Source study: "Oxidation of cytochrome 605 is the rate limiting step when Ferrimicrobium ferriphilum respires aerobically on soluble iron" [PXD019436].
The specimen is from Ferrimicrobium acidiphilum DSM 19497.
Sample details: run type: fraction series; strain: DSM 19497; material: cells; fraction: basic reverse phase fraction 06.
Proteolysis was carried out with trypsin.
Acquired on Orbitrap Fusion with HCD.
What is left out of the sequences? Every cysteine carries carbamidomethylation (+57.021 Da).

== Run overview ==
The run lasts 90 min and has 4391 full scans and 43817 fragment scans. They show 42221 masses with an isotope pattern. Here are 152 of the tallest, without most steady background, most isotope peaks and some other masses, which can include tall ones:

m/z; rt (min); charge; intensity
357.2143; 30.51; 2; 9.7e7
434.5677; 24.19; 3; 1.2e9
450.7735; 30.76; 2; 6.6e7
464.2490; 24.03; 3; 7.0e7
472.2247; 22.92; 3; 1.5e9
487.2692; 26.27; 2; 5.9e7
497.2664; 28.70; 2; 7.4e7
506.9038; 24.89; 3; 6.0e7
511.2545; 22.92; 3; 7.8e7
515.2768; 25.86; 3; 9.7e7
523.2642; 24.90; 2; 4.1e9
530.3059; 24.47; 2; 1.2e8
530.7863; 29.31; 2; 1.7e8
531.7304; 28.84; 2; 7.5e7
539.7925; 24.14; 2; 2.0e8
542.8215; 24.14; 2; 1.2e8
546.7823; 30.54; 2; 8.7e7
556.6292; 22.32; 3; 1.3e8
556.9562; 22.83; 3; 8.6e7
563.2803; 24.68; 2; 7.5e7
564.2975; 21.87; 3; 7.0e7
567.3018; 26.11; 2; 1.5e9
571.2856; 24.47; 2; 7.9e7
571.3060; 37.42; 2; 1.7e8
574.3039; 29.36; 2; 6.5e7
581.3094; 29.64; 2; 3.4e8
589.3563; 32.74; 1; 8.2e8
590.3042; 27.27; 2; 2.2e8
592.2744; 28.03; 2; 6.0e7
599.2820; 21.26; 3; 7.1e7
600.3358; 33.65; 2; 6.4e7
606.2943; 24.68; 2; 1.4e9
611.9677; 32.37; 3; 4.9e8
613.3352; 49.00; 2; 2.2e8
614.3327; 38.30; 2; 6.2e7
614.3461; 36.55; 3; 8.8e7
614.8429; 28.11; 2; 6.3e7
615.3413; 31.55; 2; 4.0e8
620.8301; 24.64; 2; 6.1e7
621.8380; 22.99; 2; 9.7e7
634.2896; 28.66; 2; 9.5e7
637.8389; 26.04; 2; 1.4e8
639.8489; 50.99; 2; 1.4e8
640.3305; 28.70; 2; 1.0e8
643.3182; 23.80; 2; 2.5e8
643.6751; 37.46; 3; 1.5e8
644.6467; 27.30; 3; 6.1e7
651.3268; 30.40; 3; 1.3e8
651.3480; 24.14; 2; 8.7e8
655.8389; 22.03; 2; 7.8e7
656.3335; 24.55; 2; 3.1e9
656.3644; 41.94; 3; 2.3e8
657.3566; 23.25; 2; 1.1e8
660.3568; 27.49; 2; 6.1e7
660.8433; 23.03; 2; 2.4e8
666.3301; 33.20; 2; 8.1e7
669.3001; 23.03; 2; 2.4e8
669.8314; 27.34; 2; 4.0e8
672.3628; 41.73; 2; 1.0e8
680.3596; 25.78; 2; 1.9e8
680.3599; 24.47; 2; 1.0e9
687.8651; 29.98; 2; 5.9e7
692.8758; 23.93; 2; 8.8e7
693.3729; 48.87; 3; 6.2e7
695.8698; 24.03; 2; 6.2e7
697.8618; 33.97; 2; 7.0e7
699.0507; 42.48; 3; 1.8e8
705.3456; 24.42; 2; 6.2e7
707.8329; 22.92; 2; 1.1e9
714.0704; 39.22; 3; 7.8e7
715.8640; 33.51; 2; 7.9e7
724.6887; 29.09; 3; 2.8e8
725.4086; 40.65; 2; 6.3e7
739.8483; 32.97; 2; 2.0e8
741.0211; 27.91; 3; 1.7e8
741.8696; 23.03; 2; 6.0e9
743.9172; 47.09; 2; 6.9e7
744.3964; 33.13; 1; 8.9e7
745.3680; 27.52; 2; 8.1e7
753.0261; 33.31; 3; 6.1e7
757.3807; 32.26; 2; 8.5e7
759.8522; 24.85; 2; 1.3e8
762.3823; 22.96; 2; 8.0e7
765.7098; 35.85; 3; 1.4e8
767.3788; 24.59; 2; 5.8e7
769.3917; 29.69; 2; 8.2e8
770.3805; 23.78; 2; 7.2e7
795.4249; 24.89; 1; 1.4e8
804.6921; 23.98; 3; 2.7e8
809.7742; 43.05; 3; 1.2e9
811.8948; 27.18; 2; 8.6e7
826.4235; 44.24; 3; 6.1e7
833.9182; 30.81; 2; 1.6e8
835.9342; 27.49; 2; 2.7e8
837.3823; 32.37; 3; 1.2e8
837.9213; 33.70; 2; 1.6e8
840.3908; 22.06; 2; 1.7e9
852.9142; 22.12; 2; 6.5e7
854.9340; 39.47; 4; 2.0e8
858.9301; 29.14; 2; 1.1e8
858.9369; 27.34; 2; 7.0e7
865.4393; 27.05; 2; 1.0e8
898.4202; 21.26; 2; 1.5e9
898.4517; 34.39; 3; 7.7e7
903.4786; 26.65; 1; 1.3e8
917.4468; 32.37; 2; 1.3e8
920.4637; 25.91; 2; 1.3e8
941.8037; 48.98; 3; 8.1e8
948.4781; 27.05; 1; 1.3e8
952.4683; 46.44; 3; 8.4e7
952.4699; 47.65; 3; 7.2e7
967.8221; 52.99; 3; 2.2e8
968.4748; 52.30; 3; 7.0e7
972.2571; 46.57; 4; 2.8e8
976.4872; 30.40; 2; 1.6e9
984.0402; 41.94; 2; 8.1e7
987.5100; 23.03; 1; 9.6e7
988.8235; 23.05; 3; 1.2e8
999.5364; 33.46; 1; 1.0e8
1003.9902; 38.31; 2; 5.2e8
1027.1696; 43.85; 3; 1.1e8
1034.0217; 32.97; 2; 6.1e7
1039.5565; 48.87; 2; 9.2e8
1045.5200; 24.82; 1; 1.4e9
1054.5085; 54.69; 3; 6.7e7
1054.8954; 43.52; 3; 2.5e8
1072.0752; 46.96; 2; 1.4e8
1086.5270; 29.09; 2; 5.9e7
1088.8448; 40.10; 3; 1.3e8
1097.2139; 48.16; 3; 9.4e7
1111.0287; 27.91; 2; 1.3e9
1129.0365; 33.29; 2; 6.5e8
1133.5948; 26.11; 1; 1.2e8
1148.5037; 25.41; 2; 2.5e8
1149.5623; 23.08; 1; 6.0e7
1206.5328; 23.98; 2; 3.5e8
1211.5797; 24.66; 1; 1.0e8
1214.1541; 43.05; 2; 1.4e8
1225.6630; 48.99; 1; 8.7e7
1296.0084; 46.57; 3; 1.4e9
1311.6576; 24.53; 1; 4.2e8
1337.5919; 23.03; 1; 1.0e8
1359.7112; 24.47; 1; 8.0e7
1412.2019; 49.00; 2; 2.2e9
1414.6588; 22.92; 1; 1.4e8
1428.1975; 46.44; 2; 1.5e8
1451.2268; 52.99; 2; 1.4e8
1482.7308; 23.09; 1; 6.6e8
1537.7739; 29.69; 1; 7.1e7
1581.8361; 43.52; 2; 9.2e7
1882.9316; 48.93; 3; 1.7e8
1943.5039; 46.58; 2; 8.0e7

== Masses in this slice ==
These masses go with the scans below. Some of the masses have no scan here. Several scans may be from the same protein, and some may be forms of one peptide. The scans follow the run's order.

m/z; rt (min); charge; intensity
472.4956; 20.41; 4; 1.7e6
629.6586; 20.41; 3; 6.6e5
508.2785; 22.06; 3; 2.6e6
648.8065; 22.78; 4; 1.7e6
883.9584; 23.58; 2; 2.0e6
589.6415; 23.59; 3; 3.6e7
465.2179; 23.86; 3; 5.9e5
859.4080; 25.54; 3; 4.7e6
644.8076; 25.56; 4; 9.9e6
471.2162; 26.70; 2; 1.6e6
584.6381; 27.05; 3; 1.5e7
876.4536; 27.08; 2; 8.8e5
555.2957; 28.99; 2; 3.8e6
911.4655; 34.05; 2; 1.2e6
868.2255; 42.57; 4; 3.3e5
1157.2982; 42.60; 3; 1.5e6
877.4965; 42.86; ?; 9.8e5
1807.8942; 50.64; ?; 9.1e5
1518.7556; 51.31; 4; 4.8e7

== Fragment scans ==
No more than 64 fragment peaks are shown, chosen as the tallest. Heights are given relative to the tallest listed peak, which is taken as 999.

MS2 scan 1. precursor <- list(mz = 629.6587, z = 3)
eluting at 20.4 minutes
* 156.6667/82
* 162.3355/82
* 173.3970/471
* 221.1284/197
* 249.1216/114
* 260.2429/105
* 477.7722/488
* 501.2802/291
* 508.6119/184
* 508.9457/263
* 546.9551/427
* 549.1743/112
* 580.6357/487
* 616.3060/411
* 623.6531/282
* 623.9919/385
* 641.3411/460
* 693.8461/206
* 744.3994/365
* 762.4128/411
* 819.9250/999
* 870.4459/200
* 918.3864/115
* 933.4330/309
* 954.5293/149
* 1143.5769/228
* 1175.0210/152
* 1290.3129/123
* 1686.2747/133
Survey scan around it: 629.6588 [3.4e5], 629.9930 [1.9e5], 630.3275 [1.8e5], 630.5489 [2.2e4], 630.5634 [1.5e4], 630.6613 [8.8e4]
Potential peptides:
1. FTDGGKPTEPLKDTGPAR, 0.90
Source protein: DNA topoisomerase (ATP-hydrolyzing) (gyrBR, A0A0D8FW09)
Identified fragments: 221.1284 a2, 249.1216 b2, 477.7722 y9^2, 501.2802 y5, 508.6119 y15^3, 508.9457 y15^3 13C, 546.9551 y16^3, 580.6357 y17^3, 616.3060 y6, 623.6531 precursor-H2O^3, 623.9919 precursor-NH3^3, 641.3411 y12^2, 693.8461 b13^2, 744.3994 y7, 762.4128 y15^2, 819.9250 y16^2, 870.4459 y17^2, 933.4330 b9, 954.5293 y9, 1143.5769 b11

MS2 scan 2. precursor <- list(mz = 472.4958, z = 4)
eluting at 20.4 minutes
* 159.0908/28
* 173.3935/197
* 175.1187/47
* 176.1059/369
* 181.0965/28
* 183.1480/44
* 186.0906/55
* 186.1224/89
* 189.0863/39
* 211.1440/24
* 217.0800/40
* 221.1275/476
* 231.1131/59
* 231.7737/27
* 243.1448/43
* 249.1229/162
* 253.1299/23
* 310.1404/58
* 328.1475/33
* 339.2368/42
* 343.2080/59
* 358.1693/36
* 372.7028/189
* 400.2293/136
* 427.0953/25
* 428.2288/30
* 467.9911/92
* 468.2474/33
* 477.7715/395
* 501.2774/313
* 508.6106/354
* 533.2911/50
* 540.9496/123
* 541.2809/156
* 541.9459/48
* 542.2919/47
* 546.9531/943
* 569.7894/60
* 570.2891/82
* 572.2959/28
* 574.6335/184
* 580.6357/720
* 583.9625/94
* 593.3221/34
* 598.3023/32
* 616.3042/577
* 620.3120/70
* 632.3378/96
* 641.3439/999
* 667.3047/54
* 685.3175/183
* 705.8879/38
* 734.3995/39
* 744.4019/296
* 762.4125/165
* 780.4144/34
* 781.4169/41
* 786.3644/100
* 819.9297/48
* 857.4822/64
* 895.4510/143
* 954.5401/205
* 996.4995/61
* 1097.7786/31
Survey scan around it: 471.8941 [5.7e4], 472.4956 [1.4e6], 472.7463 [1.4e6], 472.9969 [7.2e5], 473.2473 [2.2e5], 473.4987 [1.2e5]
Same neutral mass as scan 1, at another charge and at about the same time. The peaks in common include scan 1's y9, y9^2, y12^2, y15^2, y15^3, y16^2, y16^3 and y17^3.
Potential peptides:
1. FTDGGKPTEPLKDTGPAR, 0.99
Source protein: DNA topoisomerase (ATP-hydrolyzing) (gyrBR, A0A0D8FW09)
Identified fragments: 175.1187 y1, 183.1480 internal PL-CO, 186.1224 internal GK, 189.0863 internal TD-CO, 211.1440 internal PL, 217.0800 internal TD, 221.1275 a2, 231.1131 b2-H2O, 243.1448 internal GGK, 249.1229 b2, 310.1404 internal PTE-H2O, 328.1475 internal PTE, 339.2368 internal PLK, 343.2080 y3, 358.1693 internal DGGK, 372.7028 y7^2, 400.2293 y4, 467.9911 precursor-H2O^4, 477.7715 y9^2, 501.2774 y5, 508.6106 y15^3, 533.2911 y10-H2O^2, 542.2919 y10^2, 546.9531 y16^3, 580.6357 y17^3, 616.3042 y6, 632.3378 y12-H2O^2, 641.3439 y12^2, 744.4019 y7, 762.4125 y15^2, 819.9297 y16^2, 857.4822 y8, 954.5401 y9

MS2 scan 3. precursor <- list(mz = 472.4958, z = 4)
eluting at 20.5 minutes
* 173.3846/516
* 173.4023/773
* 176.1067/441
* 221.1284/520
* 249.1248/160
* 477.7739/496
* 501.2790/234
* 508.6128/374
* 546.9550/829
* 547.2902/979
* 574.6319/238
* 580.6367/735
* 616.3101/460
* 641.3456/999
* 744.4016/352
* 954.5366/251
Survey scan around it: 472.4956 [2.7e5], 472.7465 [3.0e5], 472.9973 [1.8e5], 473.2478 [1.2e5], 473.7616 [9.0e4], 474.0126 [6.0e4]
The same precursor as scan 2 and at about the same time. Shared peaks include scan 2's y6, y7, y9, y9^2, y12^2, y15^3, y16^3 and y17^3.
Potential peptides:
1. FTDGGKPTEPLKDTGPAR, 0.90
Source protein: DNA topoisomerase (ATP-hydrolyzing) (gyrBR, A0A0D8FW09)
Identified fragments: 221.1284 a2, 249.1248 b2, 477.7739 y9^2, 501.2790 y5, 508.6128 y15^3, 546.9550 y16^3, 547.2902 y16^3 13C, 580.6367 y17^3, 616.3101 y6, 641.3456 y12^2, 744.4016 y7, 954.5366 y9

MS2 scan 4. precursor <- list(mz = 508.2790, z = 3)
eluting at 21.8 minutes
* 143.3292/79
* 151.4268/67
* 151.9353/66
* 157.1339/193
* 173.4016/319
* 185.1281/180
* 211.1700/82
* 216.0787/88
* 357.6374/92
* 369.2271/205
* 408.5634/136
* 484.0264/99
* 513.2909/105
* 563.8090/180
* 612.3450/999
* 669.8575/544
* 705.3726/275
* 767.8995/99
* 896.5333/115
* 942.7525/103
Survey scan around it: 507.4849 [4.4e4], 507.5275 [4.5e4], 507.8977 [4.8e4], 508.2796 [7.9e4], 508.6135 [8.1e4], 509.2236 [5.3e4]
Potential peptides:
1. LADPTEQATVKPPR, 0.99
Source protein: Menaquinol-cytochrome c reductase cytochrome c subunit (qcrC, A0A0D8FWD7)
Identified fragments: 157.1339 a2, 185.1281 b2, 369.2271 y3, 408.5634 y11^3, 513.2909 y9^2, 563.8090 y10^2, 612.3450 y11^2, 669.8575 y12^2, 705.3726 y13^2, 896.5333 y8

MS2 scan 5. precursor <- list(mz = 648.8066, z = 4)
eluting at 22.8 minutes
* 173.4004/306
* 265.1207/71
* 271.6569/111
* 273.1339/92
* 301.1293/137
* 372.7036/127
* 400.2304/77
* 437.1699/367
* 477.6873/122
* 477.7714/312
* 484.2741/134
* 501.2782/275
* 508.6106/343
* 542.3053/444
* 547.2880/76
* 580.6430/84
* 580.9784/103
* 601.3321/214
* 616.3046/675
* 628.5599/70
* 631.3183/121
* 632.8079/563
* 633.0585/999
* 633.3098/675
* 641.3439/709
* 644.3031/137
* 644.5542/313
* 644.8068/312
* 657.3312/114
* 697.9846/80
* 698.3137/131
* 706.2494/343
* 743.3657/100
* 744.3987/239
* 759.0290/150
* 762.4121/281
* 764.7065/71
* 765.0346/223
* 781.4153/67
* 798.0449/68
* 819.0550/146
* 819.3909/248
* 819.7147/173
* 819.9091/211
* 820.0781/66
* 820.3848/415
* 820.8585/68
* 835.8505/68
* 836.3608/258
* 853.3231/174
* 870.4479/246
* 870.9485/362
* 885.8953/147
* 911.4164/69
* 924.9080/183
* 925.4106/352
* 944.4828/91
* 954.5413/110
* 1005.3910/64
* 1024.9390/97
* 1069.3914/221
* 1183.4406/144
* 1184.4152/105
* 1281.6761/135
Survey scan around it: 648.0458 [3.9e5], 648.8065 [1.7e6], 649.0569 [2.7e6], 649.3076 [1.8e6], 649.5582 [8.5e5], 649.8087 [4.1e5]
Compared with scan 1, this peptide measures about 705.24 Da heavier. Recurring here: that scan's y6, y7, y9, y9^2, y12^2, y15^2, y15^3 and y17^2.
Potential peptides:
1. HYEM[Oxidation]EFTDGGKPTEPLKDTGPAR, 0.99
Source protein: DNA topoisomerase (ATP-hydrolyzing) (gyrBR, A0A0D8FW09)
Identified fragments: 273.1339 a2, 301.1293 b2, 372.7036 y7^2, 400.2304 y4, 477.6873 b7^2, 477.7714 y9^2, 501.2782 y5, 508.6106 y15^3, 616.3046 y6, 632.8079 precursor-CH4SO^4, 633.0585 precursor-CH4SO^4 13C, 633.3098 precursor-CH4SO^4 13C2, 641.3439 y12^2, 644.3031 precursor-H2O^4, 644.5542 precursor-NH3^4, 644.8068 precursor-NH3^4 13C, 697.9846 b18^3, 698.3137 b18^3 13C, 706.2494 b5, 744.3987 y7, 762.4121 y15^2, 819.0550 y22^3, 819.3909 y22^3 13C, 853.3231 b6, 870.4479 y17^2, 870.9485 y17^2 13C, 924.9080 b16^2, 925.4106 b16^2 13C, 954.5413 y9, 1005.3910 b8-CH4SO, 1069.3914 b8, 1183.4406 b10, 1281.6761 y12

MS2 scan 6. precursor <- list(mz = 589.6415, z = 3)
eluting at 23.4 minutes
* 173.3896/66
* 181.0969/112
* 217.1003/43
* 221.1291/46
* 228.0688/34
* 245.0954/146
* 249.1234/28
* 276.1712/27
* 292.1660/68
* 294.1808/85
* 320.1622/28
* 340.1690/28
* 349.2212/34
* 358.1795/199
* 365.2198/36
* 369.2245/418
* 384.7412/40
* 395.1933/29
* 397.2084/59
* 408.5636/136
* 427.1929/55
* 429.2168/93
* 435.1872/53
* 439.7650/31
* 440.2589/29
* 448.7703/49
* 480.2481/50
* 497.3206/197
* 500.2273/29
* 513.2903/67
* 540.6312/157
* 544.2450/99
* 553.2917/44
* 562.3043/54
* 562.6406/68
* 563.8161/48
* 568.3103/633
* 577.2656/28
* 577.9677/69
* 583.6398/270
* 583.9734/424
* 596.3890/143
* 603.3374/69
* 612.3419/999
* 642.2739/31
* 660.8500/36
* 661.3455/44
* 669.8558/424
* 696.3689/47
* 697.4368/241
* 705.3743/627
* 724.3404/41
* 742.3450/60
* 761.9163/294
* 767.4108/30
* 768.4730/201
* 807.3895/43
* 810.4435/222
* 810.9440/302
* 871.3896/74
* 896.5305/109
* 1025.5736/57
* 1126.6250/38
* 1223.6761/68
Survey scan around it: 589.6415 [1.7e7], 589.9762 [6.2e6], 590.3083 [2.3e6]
Relative to scan 4, the neutral mass is about 244.09 Da heavier. The peaks in common include scan 4's y3, y8, y9^2, y10^2, y11^2, y12^2 and y13^2. Moved by the same mass: that scan's b2 to 429.2168 (b4 here).
Potential peptides:
1. M[Oxidation]PLADPTEQATVKPPR, 0.99
Source protein: Menaquinol-cytochrome c reductase cytochrome c subunit (qcrC, A0A0D8FWD7)
Identified fragments: 181.0969 b2-CH4SO, 217.1003 a2, 245.0954 b2, 294.1808 b3-CH4SO, 340.1690 b3-H2O, 349.2212 y6^2, 358.1795 b3, 365.2198 b4-CH4SO, 369.2245 y3, 384.7412 y7^2, 397.2084 internal PLAD, 429.2168 b4, 439.7650 y8-H2O^2, 440.2589 y8-NH3^2, 448.7703 y8^2, 480.2481 b5-CH4SO, 497.3206 y4, 513.2903 y9^2, 540.6312 y15^3, 544.2450 b5, 563.8161 y10^2, 568.3103 precursor-CH4SO^3, 583.6398 precursor-H2O^3, 583.9734 precursor-NH3^3, 596.3890 y5, 603.3374 y11-H2O^2, 612.3419 y11^2, 660.8500 y12-H2O^2, 661.3455 y12-NH3^2, 669.8558 y12^2, 696.3689 y13-H2O^2, 697.4368 y6, 705.3743 y13^2, 724.3404 b7-H2O, 742.3450 b7, 761.9163 y14^2, 768.4730 y7, 807.3895 b8-CH4SO, 810.4435 y15^2, 810.9440 y15^2 13C, 871.3896 b8, 896.5305 y8, 1025.5736 y9, 1126.6250 y10, 1223.6761 y11

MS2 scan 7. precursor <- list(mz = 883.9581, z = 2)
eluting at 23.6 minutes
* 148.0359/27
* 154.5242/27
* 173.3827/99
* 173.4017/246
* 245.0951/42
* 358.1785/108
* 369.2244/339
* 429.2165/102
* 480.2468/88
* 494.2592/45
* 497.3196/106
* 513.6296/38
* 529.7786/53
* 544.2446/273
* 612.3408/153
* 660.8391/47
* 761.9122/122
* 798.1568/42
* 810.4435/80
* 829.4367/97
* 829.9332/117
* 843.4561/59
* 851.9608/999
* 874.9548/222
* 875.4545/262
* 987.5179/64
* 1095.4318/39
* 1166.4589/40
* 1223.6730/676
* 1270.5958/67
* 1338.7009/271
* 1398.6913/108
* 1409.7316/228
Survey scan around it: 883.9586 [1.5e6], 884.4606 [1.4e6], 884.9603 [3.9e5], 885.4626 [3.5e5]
The same neutral mass as scan 6, in a different charge state and at about the same time. Recurring here: that scan's b4, b5, y3, y4, y11, y11^2, y14^2 and y15^2.
Potential peptides:
1. M[Oxidation]PLADPTEQATVKPPR, 0.90
Source protein: Menaquinol-cytochrome c reductase cytochrome c subunit (qcrC, A0A0D8FWD7)
Identified fragments: 245.0951 b2, 358.1785 b3, 369.2244 y3, 429.2165 b4, 480.2468 b5-CH4SO, 494.2592 internal PLADP, 497.3196 y4, 544.2446 b5, 612.3408 y11^2, 761.9122 y14^2, 810.4435 y15^2, 851.9608 precursor-CH4SO^2, 874.9548 precursor-H2O^2, 875.4545 precursor-H2O^2 13C, 1223.6730 y11, 1270.5958 b12, 1338.7009 y12, 1398.6913 b13, 1409.7316 y13

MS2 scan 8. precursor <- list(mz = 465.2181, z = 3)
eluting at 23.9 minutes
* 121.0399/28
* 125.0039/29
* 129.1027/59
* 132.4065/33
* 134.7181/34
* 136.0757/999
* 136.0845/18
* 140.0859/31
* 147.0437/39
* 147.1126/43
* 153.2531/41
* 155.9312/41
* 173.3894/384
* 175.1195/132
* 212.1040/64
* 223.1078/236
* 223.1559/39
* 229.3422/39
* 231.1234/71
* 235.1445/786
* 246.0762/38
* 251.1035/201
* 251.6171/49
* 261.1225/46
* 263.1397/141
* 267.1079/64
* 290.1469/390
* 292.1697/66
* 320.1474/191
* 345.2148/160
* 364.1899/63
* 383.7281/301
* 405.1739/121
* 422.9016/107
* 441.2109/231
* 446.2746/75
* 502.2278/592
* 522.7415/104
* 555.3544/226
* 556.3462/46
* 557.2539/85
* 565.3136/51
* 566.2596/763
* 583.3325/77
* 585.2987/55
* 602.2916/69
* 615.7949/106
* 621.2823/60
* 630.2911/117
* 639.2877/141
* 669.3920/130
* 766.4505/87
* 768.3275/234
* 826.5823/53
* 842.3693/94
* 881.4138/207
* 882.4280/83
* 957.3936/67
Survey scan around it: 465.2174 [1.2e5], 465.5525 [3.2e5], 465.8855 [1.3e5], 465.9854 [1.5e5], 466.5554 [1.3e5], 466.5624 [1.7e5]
Potential peptides:
1. YVSYLQ[Deamidated]HPN[Deamidated]DR, 0.99
Source protein: Menaquinol-cytochrome c reductase cytochrome c subunit (qcrC, A0A0D8FWD7)
Identified fragments: 136.0757 imm Y, 175.1195 y1, 223.1078 internal SY-CO, 235.1445 a2, 251.1035 internal SY, 251.6171 y4^2, 263.1397 b2, 267.1079 internal Q[Deamidated]H, 290.1469 y2, 320.1474 y5^2, 364.1899 internal SYL, 405.1739 y3, 441.2109 y7^2, 502.2278 y4, 522.7415 y8^2, 557.2539 y9-H2O^2, 566.2596 y9^2, 615.7949 y10^2, 621.2823 y5-H2O, 639.2877 y5, 768.3275 y6, 881.4138 y7

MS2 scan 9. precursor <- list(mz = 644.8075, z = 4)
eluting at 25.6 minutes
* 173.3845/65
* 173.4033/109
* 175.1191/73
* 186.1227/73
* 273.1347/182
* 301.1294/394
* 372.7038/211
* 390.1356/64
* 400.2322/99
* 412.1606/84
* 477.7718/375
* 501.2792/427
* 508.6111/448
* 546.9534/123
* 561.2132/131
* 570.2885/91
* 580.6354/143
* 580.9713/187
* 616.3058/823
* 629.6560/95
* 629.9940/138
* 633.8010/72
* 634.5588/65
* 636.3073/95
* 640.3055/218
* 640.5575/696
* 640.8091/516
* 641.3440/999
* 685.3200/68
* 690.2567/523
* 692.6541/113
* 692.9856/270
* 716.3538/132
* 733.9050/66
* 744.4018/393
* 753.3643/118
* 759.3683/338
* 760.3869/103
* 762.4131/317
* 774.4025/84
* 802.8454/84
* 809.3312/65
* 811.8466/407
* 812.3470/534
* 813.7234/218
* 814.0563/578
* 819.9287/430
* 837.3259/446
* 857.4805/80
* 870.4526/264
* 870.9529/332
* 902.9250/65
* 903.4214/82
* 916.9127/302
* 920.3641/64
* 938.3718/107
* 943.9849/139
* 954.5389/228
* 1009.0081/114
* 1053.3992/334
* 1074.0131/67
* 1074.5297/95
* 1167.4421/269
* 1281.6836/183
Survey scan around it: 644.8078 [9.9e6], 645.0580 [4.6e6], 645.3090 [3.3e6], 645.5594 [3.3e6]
Against scan 5, this peptide measures about 16.00 Da lighter. Shared peaks include scan 5's y7^2, y9, y9^2, y12, y12^2, y15^2, y15^3 and y17^2. Moved by the same mass, divided by the ion's charge: that scan's b5 to 690.2567, b6 to 837.3259, b8 to 1053.3992, b10 to 1167.4421, b16^2 to 916.9127.
Potential peptides:
1. HYEMEFTDGGKPTEPLKDTGPAR, 0.99
Source protein: DNA topoisomerase (ATP-hydrolyzing) (gyrBR, A0A0D8FW09)
Identified fragments: 175.1191 y1, 186.1227 internal GK, 273.1347 a2, 301.1294 b2, 372.7038 y7^2, 390.1356 internal EME, 400.2322 y4, 412.1606 b3-H2O, 477.7718 y9^2, 501.2792 y5, 508.6111 y15^3, 546.9534 y16^3, 561.2132 b4, 580.6354 y17^3, 580.9713 y17^3 13C, 616.3058 y6, 629.6560 y18^3, 629.9940 y18^3 13C, 640.3055 precursor-H2O^4, 640.5575 precursor-NH3^4, 640.8091 precursor-NH3^4 13C, 641.3440 y12^2, 690.2567 b5, 692.6541 b18^3, 692.9856 b18^3 13C, 716.3538 y20^3, 733.9050 y14^2, 744.4018 y7, 759.3683 y21^3, 762.4131 y15^2, 802.8454 b14-H2O^2, 809.3312 a6, 811.8466 b14^2, 812.3470 b14^2 13C, 813.7234 y22^3, 814.0563 y22^3 13C, 819.9287 y16^2, 837.3259 b6, 857.4805 y8, 870.4526 y17^2, 870.9529 y17^2 13C, 916.9127 b16^2, 920.3641 b7-H2O, 938.3718 b7, 943.9849 y18^2, 954.5389 y9, 1053.3992 b8, 1167.4421 b10, 1281.6836 y12

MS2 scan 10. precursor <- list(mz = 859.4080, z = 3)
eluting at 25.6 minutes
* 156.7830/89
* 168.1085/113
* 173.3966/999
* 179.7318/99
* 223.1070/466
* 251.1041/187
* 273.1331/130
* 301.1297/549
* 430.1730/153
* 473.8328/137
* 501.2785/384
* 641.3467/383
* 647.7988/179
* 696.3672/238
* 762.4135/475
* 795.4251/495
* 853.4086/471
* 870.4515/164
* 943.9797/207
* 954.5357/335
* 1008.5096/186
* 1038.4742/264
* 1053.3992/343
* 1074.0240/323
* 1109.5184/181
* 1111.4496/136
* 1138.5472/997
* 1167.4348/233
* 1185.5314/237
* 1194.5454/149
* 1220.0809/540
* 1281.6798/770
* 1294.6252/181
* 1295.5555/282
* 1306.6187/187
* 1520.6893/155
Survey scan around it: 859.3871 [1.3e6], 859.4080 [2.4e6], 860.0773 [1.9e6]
Same neutral mass as scan 9, in a different charge state and at about the same time. Recurring here: that scan's b10, y5, y9, y12, y12^2, y15^2, y17^2 and y18^2.
Potential peptides:
1. HYEMEFTDGGKPTEPLKDTGPAR, 0.99
Source protein: DNA topoisomerase (ATP-hydrolyzing) (gyrBR, A0A0D8FW09)
Identified fragments: 273.1331 a2, 301.1297 b2, 430.1730 b3, 501.2785 y5, 641.3467 y12^2, 762.4135 y15^2, 853.4086 precursor-H2O^3, 870.4515 y17^2, 943.9797 y18^2, 954.5357 y9, 1008.5096 y19^2, 1038.4742 b18^2, 1053.3992 b8, 1074.0240 y20^2, 1138.5472 y21^2, 1167.4348 b10, 1220.0809 y22^2, 1281.6798 y12

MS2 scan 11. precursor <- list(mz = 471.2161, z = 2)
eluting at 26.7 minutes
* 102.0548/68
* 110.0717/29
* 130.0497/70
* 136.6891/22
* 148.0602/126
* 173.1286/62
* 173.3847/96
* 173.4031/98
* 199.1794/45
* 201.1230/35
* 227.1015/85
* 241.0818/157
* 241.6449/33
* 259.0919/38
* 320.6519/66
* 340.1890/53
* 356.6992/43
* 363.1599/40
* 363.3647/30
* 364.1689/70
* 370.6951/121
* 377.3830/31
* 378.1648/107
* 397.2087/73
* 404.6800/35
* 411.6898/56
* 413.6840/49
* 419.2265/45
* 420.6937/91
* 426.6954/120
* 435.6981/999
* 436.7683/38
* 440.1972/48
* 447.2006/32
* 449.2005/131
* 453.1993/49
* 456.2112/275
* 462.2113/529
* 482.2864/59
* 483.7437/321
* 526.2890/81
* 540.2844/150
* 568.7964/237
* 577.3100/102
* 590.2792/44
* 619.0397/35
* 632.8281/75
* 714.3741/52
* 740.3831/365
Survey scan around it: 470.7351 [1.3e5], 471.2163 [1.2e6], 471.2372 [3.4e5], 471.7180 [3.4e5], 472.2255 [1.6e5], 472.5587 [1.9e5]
Potential peptides: no peptide assigned

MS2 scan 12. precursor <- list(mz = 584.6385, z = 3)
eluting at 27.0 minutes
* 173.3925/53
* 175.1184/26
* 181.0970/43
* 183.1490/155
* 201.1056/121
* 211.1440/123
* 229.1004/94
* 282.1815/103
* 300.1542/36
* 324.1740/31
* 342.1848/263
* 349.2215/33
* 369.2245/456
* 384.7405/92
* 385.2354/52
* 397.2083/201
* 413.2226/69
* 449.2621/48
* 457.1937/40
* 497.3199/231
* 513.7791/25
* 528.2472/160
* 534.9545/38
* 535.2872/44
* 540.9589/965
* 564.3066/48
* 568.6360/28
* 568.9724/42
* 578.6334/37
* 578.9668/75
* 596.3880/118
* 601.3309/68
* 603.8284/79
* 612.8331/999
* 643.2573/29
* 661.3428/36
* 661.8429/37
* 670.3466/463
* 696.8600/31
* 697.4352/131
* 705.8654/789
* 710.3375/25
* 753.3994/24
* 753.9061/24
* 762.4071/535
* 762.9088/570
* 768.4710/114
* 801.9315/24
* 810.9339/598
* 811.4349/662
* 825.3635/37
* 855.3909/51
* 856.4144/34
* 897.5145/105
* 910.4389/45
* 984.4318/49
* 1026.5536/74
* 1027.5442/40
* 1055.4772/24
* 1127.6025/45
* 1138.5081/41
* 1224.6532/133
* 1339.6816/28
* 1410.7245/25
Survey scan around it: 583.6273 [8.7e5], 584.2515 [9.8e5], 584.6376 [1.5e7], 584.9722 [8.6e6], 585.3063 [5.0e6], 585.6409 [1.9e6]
Against scan 6, the neutral mass is about 15.01 Da lighter. Recurring here: scan 6's y3, y4, y5, y6, y6^2, y7 and y7^2.
Potential peptides:
1. MPLADPTEQ[Deamidated]ATVKPPR, 0.99
Source protein: Menaquinol-cytochrome c reductase cytochrome c subunit (qcrC, A0A0D8FWD7)
Identified fragments: 175.1184 y1, 183.1490 internal PL-CO, 201.1056 a2, 211.1440 internal PL, 229.1004 b2, 282.1815 internal PLA, 300.1542 internal LAD, 324.1740 b3-H2O, 342.1848 b3, 349.2215 y6^2, 369.2245 y3, 384.7405 y7^2, 397.2083 internal PLAD, 413.2226 b4, 449.2621 y8^2, 457.1937 internal PTEQ[Deamidated], 497.3199 y4, 513.7791 y9^2, 528.2472 b5, 540.9589 y15^3, 564.3066 y10^2, 578.6334 precursor-H2O^3, 578.9668 precursor-NH3^3, 596.3880 y5, 603.8284 y11-H2O^2, 612.8331 y11^2, 661.3428 y12-H2O^2, 661.8429 y12-H2O^2 13C, 670.3466 y12^2, 696.8600 y13-H2O^2, 697.4352 y6, 705.8654 y13^2, 753.3994 y14-H2O^2, 753.9061 y14-H2O^2 13C, 762.4071 y14^2, 762.9088 y14^2 13C, 768.4710 y7, 801.9315 y15-H2O^2, 810.9339 y15^2, 811.4349 y15^2 13C, 855.3909 b8, 897.5145 y8, 984.4318 b9, 1026.5536 y9, 1055.4772 b10, 1127.6025 y10, 1138.5081 b11-H2O, 1224.6532 y11, 1339.6816 y12, 1410.7245 y13

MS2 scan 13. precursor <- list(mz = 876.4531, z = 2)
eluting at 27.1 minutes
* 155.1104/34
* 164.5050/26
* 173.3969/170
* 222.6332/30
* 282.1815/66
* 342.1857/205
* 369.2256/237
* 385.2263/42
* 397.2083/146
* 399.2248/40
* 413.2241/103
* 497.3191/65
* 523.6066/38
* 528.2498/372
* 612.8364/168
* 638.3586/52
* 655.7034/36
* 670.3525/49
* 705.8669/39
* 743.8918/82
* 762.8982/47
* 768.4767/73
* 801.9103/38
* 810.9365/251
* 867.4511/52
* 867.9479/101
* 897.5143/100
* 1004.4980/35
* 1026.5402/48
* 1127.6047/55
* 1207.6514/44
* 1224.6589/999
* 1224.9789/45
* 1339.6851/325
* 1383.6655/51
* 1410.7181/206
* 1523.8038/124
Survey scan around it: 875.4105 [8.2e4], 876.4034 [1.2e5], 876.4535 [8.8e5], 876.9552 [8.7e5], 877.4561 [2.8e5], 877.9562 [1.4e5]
The same neutral mass as scan 12, in a different charge state and at about the same time. The peaks in common include that scan's y10, y11, y11^2, y12, y12^2, y13, y13^2 and y15^2.
Potential peptides:
1. MPLADPTEQ[Deamidated]ATVKPPR, 0.99
Source protein: Menaquinol-cytochrome c reductase cytochrome c subunit (qcrC, A0A0D8FWD7)
Identified fragments: 282.1815 internal PLA, 342.1857 b3, 369.2256 y3, 385.2263 a4, 397.2083 internal PLAD, 413.2241 b4, 497.3191 y4, 528.2498 b5, 612.8364 y11^2, 670.3525 y12^2, 705.8669 y13^2, 768.4767 y7, 810.9365 y15^2, 867.4511 precursor-H2O^2, 867.9479 precursor-NH3^2, 897.5143 y8, 1127.6047 y10, 1207.6514 y11-NH3, 1224.6589 y11, 1339.6851 y12, 1383.6655 b13, 1410.7181 y13, 1523.8038 y14

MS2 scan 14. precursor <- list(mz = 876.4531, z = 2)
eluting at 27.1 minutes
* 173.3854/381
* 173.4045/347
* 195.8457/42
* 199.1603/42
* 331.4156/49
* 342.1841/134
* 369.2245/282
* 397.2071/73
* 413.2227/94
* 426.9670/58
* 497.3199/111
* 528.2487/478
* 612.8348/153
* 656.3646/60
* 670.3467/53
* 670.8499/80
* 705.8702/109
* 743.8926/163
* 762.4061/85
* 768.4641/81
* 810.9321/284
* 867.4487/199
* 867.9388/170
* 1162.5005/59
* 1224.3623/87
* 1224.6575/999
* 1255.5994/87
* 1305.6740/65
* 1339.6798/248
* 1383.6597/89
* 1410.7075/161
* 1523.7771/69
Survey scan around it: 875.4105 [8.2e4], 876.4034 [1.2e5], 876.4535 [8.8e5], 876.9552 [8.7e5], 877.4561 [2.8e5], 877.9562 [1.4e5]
The same precursor as scan 13 and at about the same time. Shared peaks include that scan's y11, y11^2, y12, y12^2, y13, y13^2, y14 and y15^2.
Potential peptides:
1. MPLADPTEQ[Deamidated]ATVKPPR, 0.95
Source protein: Menaquinol-cytochrome c reductase cytochrome c subunit (qcrC, A0A0D8FWD7)
Identified fragments: 342.1841 b3, 369.2245 y3, 397.2071 internal PLAD, 413.2227 b4, 497.3199 y4, 528.2487 b5, 612.8348 y11^2, 670.3467 y12^2, 670.8499 y12^2 13C, 705.8702 y13^2, 762.4061 y14^2, 768.4641 y7, 810.9321 y15^2, 867.4487 precursor-H2O^2, 867.9388 precursor-NH3^2, 1224.6575 y11, 1255.5994 b12, 1339.6798 y12, 1383.6597 b13, 1410.7075 y13, 1523.7771 y14

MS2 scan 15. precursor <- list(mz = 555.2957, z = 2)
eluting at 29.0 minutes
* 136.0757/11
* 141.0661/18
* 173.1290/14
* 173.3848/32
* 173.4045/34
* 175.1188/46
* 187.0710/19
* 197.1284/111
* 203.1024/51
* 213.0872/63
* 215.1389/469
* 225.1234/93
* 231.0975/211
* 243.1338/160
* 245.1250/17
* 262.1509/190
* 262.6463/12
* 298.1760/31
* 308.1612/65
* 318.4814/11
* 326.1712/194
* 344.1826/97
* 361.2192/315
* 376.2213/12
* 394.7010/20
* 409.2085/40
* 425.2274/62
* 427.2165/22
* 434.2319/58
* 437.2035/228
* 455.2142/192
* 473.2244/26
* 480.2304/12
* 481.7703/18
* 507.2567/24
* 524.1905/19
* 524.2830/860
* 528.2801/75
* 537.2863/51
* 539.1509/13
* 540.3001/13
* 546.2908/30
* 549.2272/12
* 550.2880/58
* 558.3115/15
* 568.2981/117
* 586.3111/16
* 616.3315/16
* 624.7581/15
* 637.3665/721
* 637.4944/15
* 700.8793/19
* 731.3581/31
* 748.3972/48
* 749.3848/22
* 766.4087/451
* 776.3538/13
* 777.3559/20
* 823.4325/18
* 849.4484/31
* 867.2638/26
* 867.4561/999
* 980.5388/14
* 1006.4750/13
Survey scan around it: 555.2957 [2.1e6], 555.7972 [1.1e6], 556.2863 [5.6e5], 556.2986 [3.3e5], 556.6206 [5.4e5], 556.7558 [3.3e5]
Potential peptides:
1. ELTELYVSR, 0.99
Source protein: VIT family protein (FEAC_13680, A0A0D8FUT4)
Identified fragments: 136.0757 imm Y, 175.1188 y1, 203.1024 internal TE-CO, 213.0872 internal TE-H2O, 215.1389 a2, 225.1234 b2-H2O, 231.0975 internal TE, 243.1338 b2, 245.1250 y2-NH3, 262.1509 y2, 262.6463 y4^2, 326.1712 b3-H2O, 344.1826 b3, 361.2192 y3, 376.2213 internal LYV, 425.2274 y7-H2O^2, 434.2319 y7^2, 455.2142 b4-H2O, 473.2244 b4, 481.7703 y8-H2O^2, 507.2567 y4-NH3, 524.2830 y4, 546.2908 precursor-H2O^2, 558.3115 a5, 568.2981 b5-H2O, 586.3111 b5, 637.3665 y5, 731.3581 b6-H2O, 748.3972 y6-H2O, 766.4087 y6, 849.4484 y7-H2O, 867.4561 y7, 980.5388 y8

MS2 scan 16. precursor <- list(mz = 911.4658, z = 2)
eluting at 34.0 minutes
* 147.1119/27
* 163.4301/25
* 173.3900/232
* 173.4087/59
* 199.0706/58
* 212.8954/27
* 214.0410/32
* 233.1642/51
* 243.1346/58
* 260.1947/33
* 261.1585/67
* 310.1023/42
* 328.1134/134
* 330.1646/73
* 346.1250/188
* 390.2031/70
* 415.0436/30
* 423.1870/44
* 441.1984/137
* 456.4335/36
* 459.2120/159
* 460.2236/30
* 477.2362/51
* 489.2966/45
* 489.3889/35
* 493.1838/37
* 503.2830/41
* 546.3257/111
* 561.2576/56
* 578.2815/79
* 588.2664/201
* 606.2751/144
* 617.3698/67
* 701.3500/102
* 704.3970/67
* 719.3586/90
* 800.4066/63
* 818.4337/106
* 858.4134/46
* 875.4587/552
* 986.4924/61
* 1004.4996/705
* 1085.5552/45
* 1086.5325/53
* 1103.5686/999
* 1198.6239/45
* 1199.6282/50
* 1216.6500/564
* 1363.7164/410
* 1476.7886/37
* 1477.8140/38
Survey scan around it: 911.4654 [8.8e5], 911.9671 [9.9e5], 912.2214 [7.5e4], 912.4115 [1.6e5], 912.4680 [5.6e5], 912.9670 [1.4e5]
Potential peptides:
1. ESELFIVEGNSAGGTAIK, 0.99
Source protein: DNA topoisomerase (ATP-hydrolyzing) (gyrBR, A0A0D8FW09)
Identified fragments: 147.1119 y1, 199.0706 b2-H2O, 233.1642 internal LF-CO, 243.1346 internal EL, 260.1947 y2, 261.1585 internal LF, 328.1134 b3-H2O, 330.1646 internal SEL, 346.1250 b3, 390.2031 internal ELF, 441.1984 b4-H2O, 459.2120 b4, 477.2362 internal SELF, 489.2966 y5, 503.2830 internal ELFI, 546.3257 y6, 578.2815 a5, 588.2664 b5-H2O, 606.2751 b5, 617.3698 y7, 701.3500 b6-H2O, 704.3970 y8, 719.3586 b6, 800.4066 b7-H2O, 818.4337 b7, 875.4587 y10, 986.4924 b9-H2O, 1004.4996 b9, 1085.5552 y12-H2O, 1086.5325 y12-NH3, 1103.5686 y12, 1198.6239 y13-H2O, 1199.6282 y13-NH3, 1216.6500 y13, 1363.7164 y14, 1476.7886 y15

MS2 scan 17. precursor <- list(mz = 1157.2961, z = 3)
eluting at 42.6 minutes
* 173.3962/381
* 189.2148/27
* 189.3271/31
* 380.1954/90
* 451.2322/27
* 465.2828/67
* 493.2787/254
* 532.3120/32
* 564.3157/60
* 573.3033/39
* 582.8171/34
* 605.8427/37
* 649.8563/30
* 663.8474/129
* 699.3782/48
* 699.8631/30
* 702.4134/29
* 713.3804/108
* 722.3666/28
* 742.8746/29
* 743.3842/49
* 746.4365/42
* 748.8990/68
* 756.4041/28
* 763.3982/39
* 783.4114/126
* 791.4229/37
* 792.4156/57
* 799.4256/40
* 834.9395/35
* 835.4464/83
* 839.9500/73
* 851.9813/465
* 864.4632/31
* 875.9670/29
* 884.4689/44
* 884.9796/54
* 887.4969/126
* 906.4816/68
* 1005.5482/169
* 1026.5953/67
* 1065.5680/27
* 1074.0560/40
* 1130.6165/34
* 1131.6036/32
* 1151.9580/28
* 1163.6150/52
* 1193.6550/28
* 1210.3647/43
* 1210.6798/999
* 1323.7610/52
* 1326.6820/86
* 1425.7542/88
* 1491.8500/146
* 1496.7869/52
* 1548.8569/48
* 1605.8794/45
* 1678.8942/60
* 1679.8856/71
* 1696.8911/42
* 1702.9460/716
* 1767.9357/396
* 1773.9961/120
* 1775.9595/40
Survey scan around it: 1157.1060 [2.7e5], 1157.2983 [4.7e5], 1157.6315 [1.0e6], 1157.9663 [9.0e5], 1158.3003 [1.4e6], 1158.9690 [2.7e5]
Potential peptides:
1. LSHQQQLAVSAYVASLAPGGPAIPSPNLGLANLSK, 0.99
Source protein: Menaquinol-cytochrome c reductase cytochrome c subunit (qcrC, A0A0D8FWD7)
Identified fragments: 380.1954 internal PGGPA, 465.2828 y9^2, 493.2787 internal PGGPAI, 532.3120 y5, 573.3033 b11-H2O^2, 605.8427 y12^2, 663.8474 b12^2, 702.4134 y7, 713.3804 b13^2, 722.3666 b6, 746.4365 y15^2, 748.8990 b14^2, 783.4114 b15-H2O^2, 792.4156 b15^2, 835.4464 b7, 839.9500 b16-H2O^2, 851.9813 y18^2, 875.9670 b17-NH3^2, 884.4689 b17^2, 887.4969 y19^2, 906.4816 b8, 1005.5482 b9, 1026.5953 y10, 1065.5680 b22-NH3^2, 1074.0560 b22^2, 1130.6165 b23^2, 1163.6150 b11, 1193.6550 y12-NH3, 1210.6798 y12, 1323.7610 y13, 1326.6820 b12, 1425.7542 b13, 1491.8500 y15, 1496.7869 b14, 1548.8569 y16, 1605.8794 y17, 1678.8942 y34^2, 1679.8856 b16-NH3, 1696.8911 b16, 1702.9460 y18, 1767.9357 b17, 1773.9961 y19

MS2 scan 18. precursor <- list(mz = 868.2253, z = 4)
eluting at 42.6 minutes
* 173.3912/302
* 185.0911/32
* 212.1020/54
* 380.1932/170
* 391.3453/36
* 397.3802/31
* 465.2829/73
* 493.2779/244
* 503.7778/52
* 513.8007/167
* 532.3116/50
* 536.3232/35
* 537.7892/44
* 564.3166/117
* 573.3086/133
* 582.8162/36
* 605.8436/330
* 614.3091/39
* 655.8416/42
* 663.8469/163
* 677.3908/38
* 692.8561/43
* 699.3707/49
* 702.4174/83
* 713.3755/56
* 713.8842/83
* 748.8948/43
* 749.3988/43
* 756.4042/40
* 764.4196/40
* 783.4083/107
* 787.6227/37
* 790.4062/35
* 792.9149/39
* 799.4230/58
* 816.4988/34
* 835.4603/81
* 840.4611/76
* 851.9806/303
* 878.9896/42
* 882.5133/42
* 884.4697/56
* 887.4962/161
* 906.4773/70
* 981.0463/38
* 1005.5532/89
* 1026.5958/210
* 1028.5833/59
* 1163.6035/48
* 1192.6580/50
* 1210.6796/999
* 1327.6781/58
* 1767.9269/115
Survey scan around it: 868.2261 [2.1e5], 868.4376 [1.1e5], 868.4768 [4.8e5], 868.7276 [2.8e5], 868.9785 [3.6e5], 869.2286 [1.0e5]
Same neutral mass as scan 17, in a different charge state and at about the same time. Recurring here: scan 17's y5, y7, y9^2, y10, y12, y12^2, y18^2 and y19^2.
Potential peptides:
1. LSHQQQLAVSAYVASLAPGGPAIPSPNLGLANLSK, 0.90
Source protein: Menaquinol-cytochrome c reductase cytochrome c subunit (qcrC, A0A0D8FWD7)
Identified fragments: 185.0911 internal PS, 212.1020 internal PN, 380.1932 internal PGGPA, 465.2829 y9^2, 493.2779 internal PGGPAI, 513.8007 y10^2, 532.3116 y5, 537.7892 b10-H2O^2, 573.3086 b11-H2O^2, 605.8436 y12^2, 663.8469 b12^2, 702.4174 y7, 713.3755 b13^2, 748.8948 b14^2, 749.3988 b14^2 13C, 783.4083 b15-H2O^2, 851.9806 y18^2, 878.9896 y19-NH3^2, 884.4697 b17^2, 887.4962 y19^2, 906.4773 b8, 1005.5532 b9, 1026.5958 y10, 1163.6035 b11, 1192.6580 y12-H2O, 1210.6796 y12, 1767.9269 b17

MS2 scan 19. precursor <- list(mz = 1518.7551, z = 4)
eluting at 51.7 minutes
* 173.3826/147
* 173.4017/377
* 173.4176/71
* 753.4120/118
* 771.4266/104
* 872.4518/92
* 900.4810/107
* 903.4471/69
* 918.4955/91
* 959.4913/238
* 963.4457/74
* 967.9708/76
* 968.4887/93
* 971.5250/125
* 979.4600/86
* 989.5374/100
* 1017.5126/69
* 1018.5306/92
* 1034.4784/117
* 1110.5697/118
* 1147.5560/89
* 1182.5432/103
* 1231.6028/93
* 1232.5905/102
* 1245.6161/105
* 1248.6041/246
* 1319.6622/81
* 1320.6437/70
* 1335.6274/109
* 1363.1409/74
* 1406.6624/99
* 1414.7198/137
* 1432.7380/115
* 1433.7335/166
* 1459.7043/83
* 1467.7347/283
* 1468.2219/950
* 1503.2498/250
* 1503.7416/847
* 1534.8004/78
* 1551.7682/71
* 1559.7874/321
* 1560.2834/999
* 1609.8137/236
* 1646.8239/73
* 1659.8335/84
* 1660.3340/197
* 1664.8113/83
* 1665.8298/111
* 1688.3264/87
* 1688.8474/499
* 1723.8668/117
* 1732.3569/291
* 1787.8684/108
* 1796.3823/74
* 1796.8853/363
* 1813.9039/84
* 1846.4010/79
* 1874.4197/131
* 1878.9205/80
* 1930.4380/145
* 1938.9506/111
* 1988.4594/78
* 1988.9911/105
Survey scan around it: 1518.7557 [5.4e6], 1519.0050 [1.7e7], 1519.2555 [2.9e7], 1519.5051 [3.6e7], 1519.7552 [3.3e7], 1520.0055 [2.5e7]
Potential peptides: no reliable match

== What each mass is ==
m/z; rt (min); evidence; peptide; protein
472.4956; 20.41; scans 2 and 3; FTDGGKPTEPLKDTGPAR; gyrBR
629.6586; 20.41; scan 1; FTDGGKPTEPLKDTGPAR; gyrBR
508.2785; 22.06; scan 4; LADPTEQATVKPPR; qcrC
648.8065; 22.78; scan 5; HYEM[Oxidation]EFTDGGKPTEPLKDTGPAR; gyrBR
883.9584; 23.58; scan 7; M[Oxidation]PLADPTEQATVKPPR; qcrC
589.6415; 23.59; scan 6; M[Oxidation]PLADPTEQATVKPPR; qcrC
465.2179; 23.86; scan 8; YVSYLQ[Deamidated]HPN[Deamidated]DR; qcrC
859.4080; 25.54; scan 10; HYEMEFTDGGKPTEPLKDTGPAR; gyrBR
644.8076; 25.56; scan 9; HYEMEFTDGGKPTEPLKDTGPAR; gyrBR
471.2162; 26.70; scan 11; unknown; -
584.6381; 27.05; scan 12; MPLADPTEQ[Deamidated]ATVKPPR; qcrC
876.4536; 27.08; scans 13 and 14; MPLADPTEQ[Deamidated]ATVKPPR; qcrC
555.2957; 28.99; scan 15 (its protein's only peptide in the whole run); ELTELYVSR; VIT family protein (A0A0D8FUT4) (rests on one peptide)
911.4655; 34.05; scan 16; ESELFIVEGNSAGGTAIK; gyrBR
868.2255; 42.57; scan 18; LSHQQQLAVSAYVASLAPGGPAIPSPNLGLANLSK; qcrC
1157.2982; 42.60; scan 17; LSHQQQLAVSAYVASLAPGGPAIPSPNLGLANLSK; qcrC
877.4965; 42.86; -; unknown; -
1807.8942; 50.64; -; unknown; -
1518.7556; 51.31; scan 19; unknown; -

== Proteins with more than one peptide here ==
- Scans 1, 2, 3, 5, 9, 10 and 16: 3 peptides of DNA topoisomerase (ATP-hydrolyzing) (gyrBR, A0A0D8FW09). These scans cover residues 144-166 and 426-443 of its 642 residues.
- Scans 4, 6, 7, 8, 12, 13, 14, 17 and 18: 4 peptides of Menaquinol-cytochrome c reductase cytochrome c subunit (qcrC, A0A0D8FWD7). These scans cover residues 122-172 and 241-251 of its 288 residues.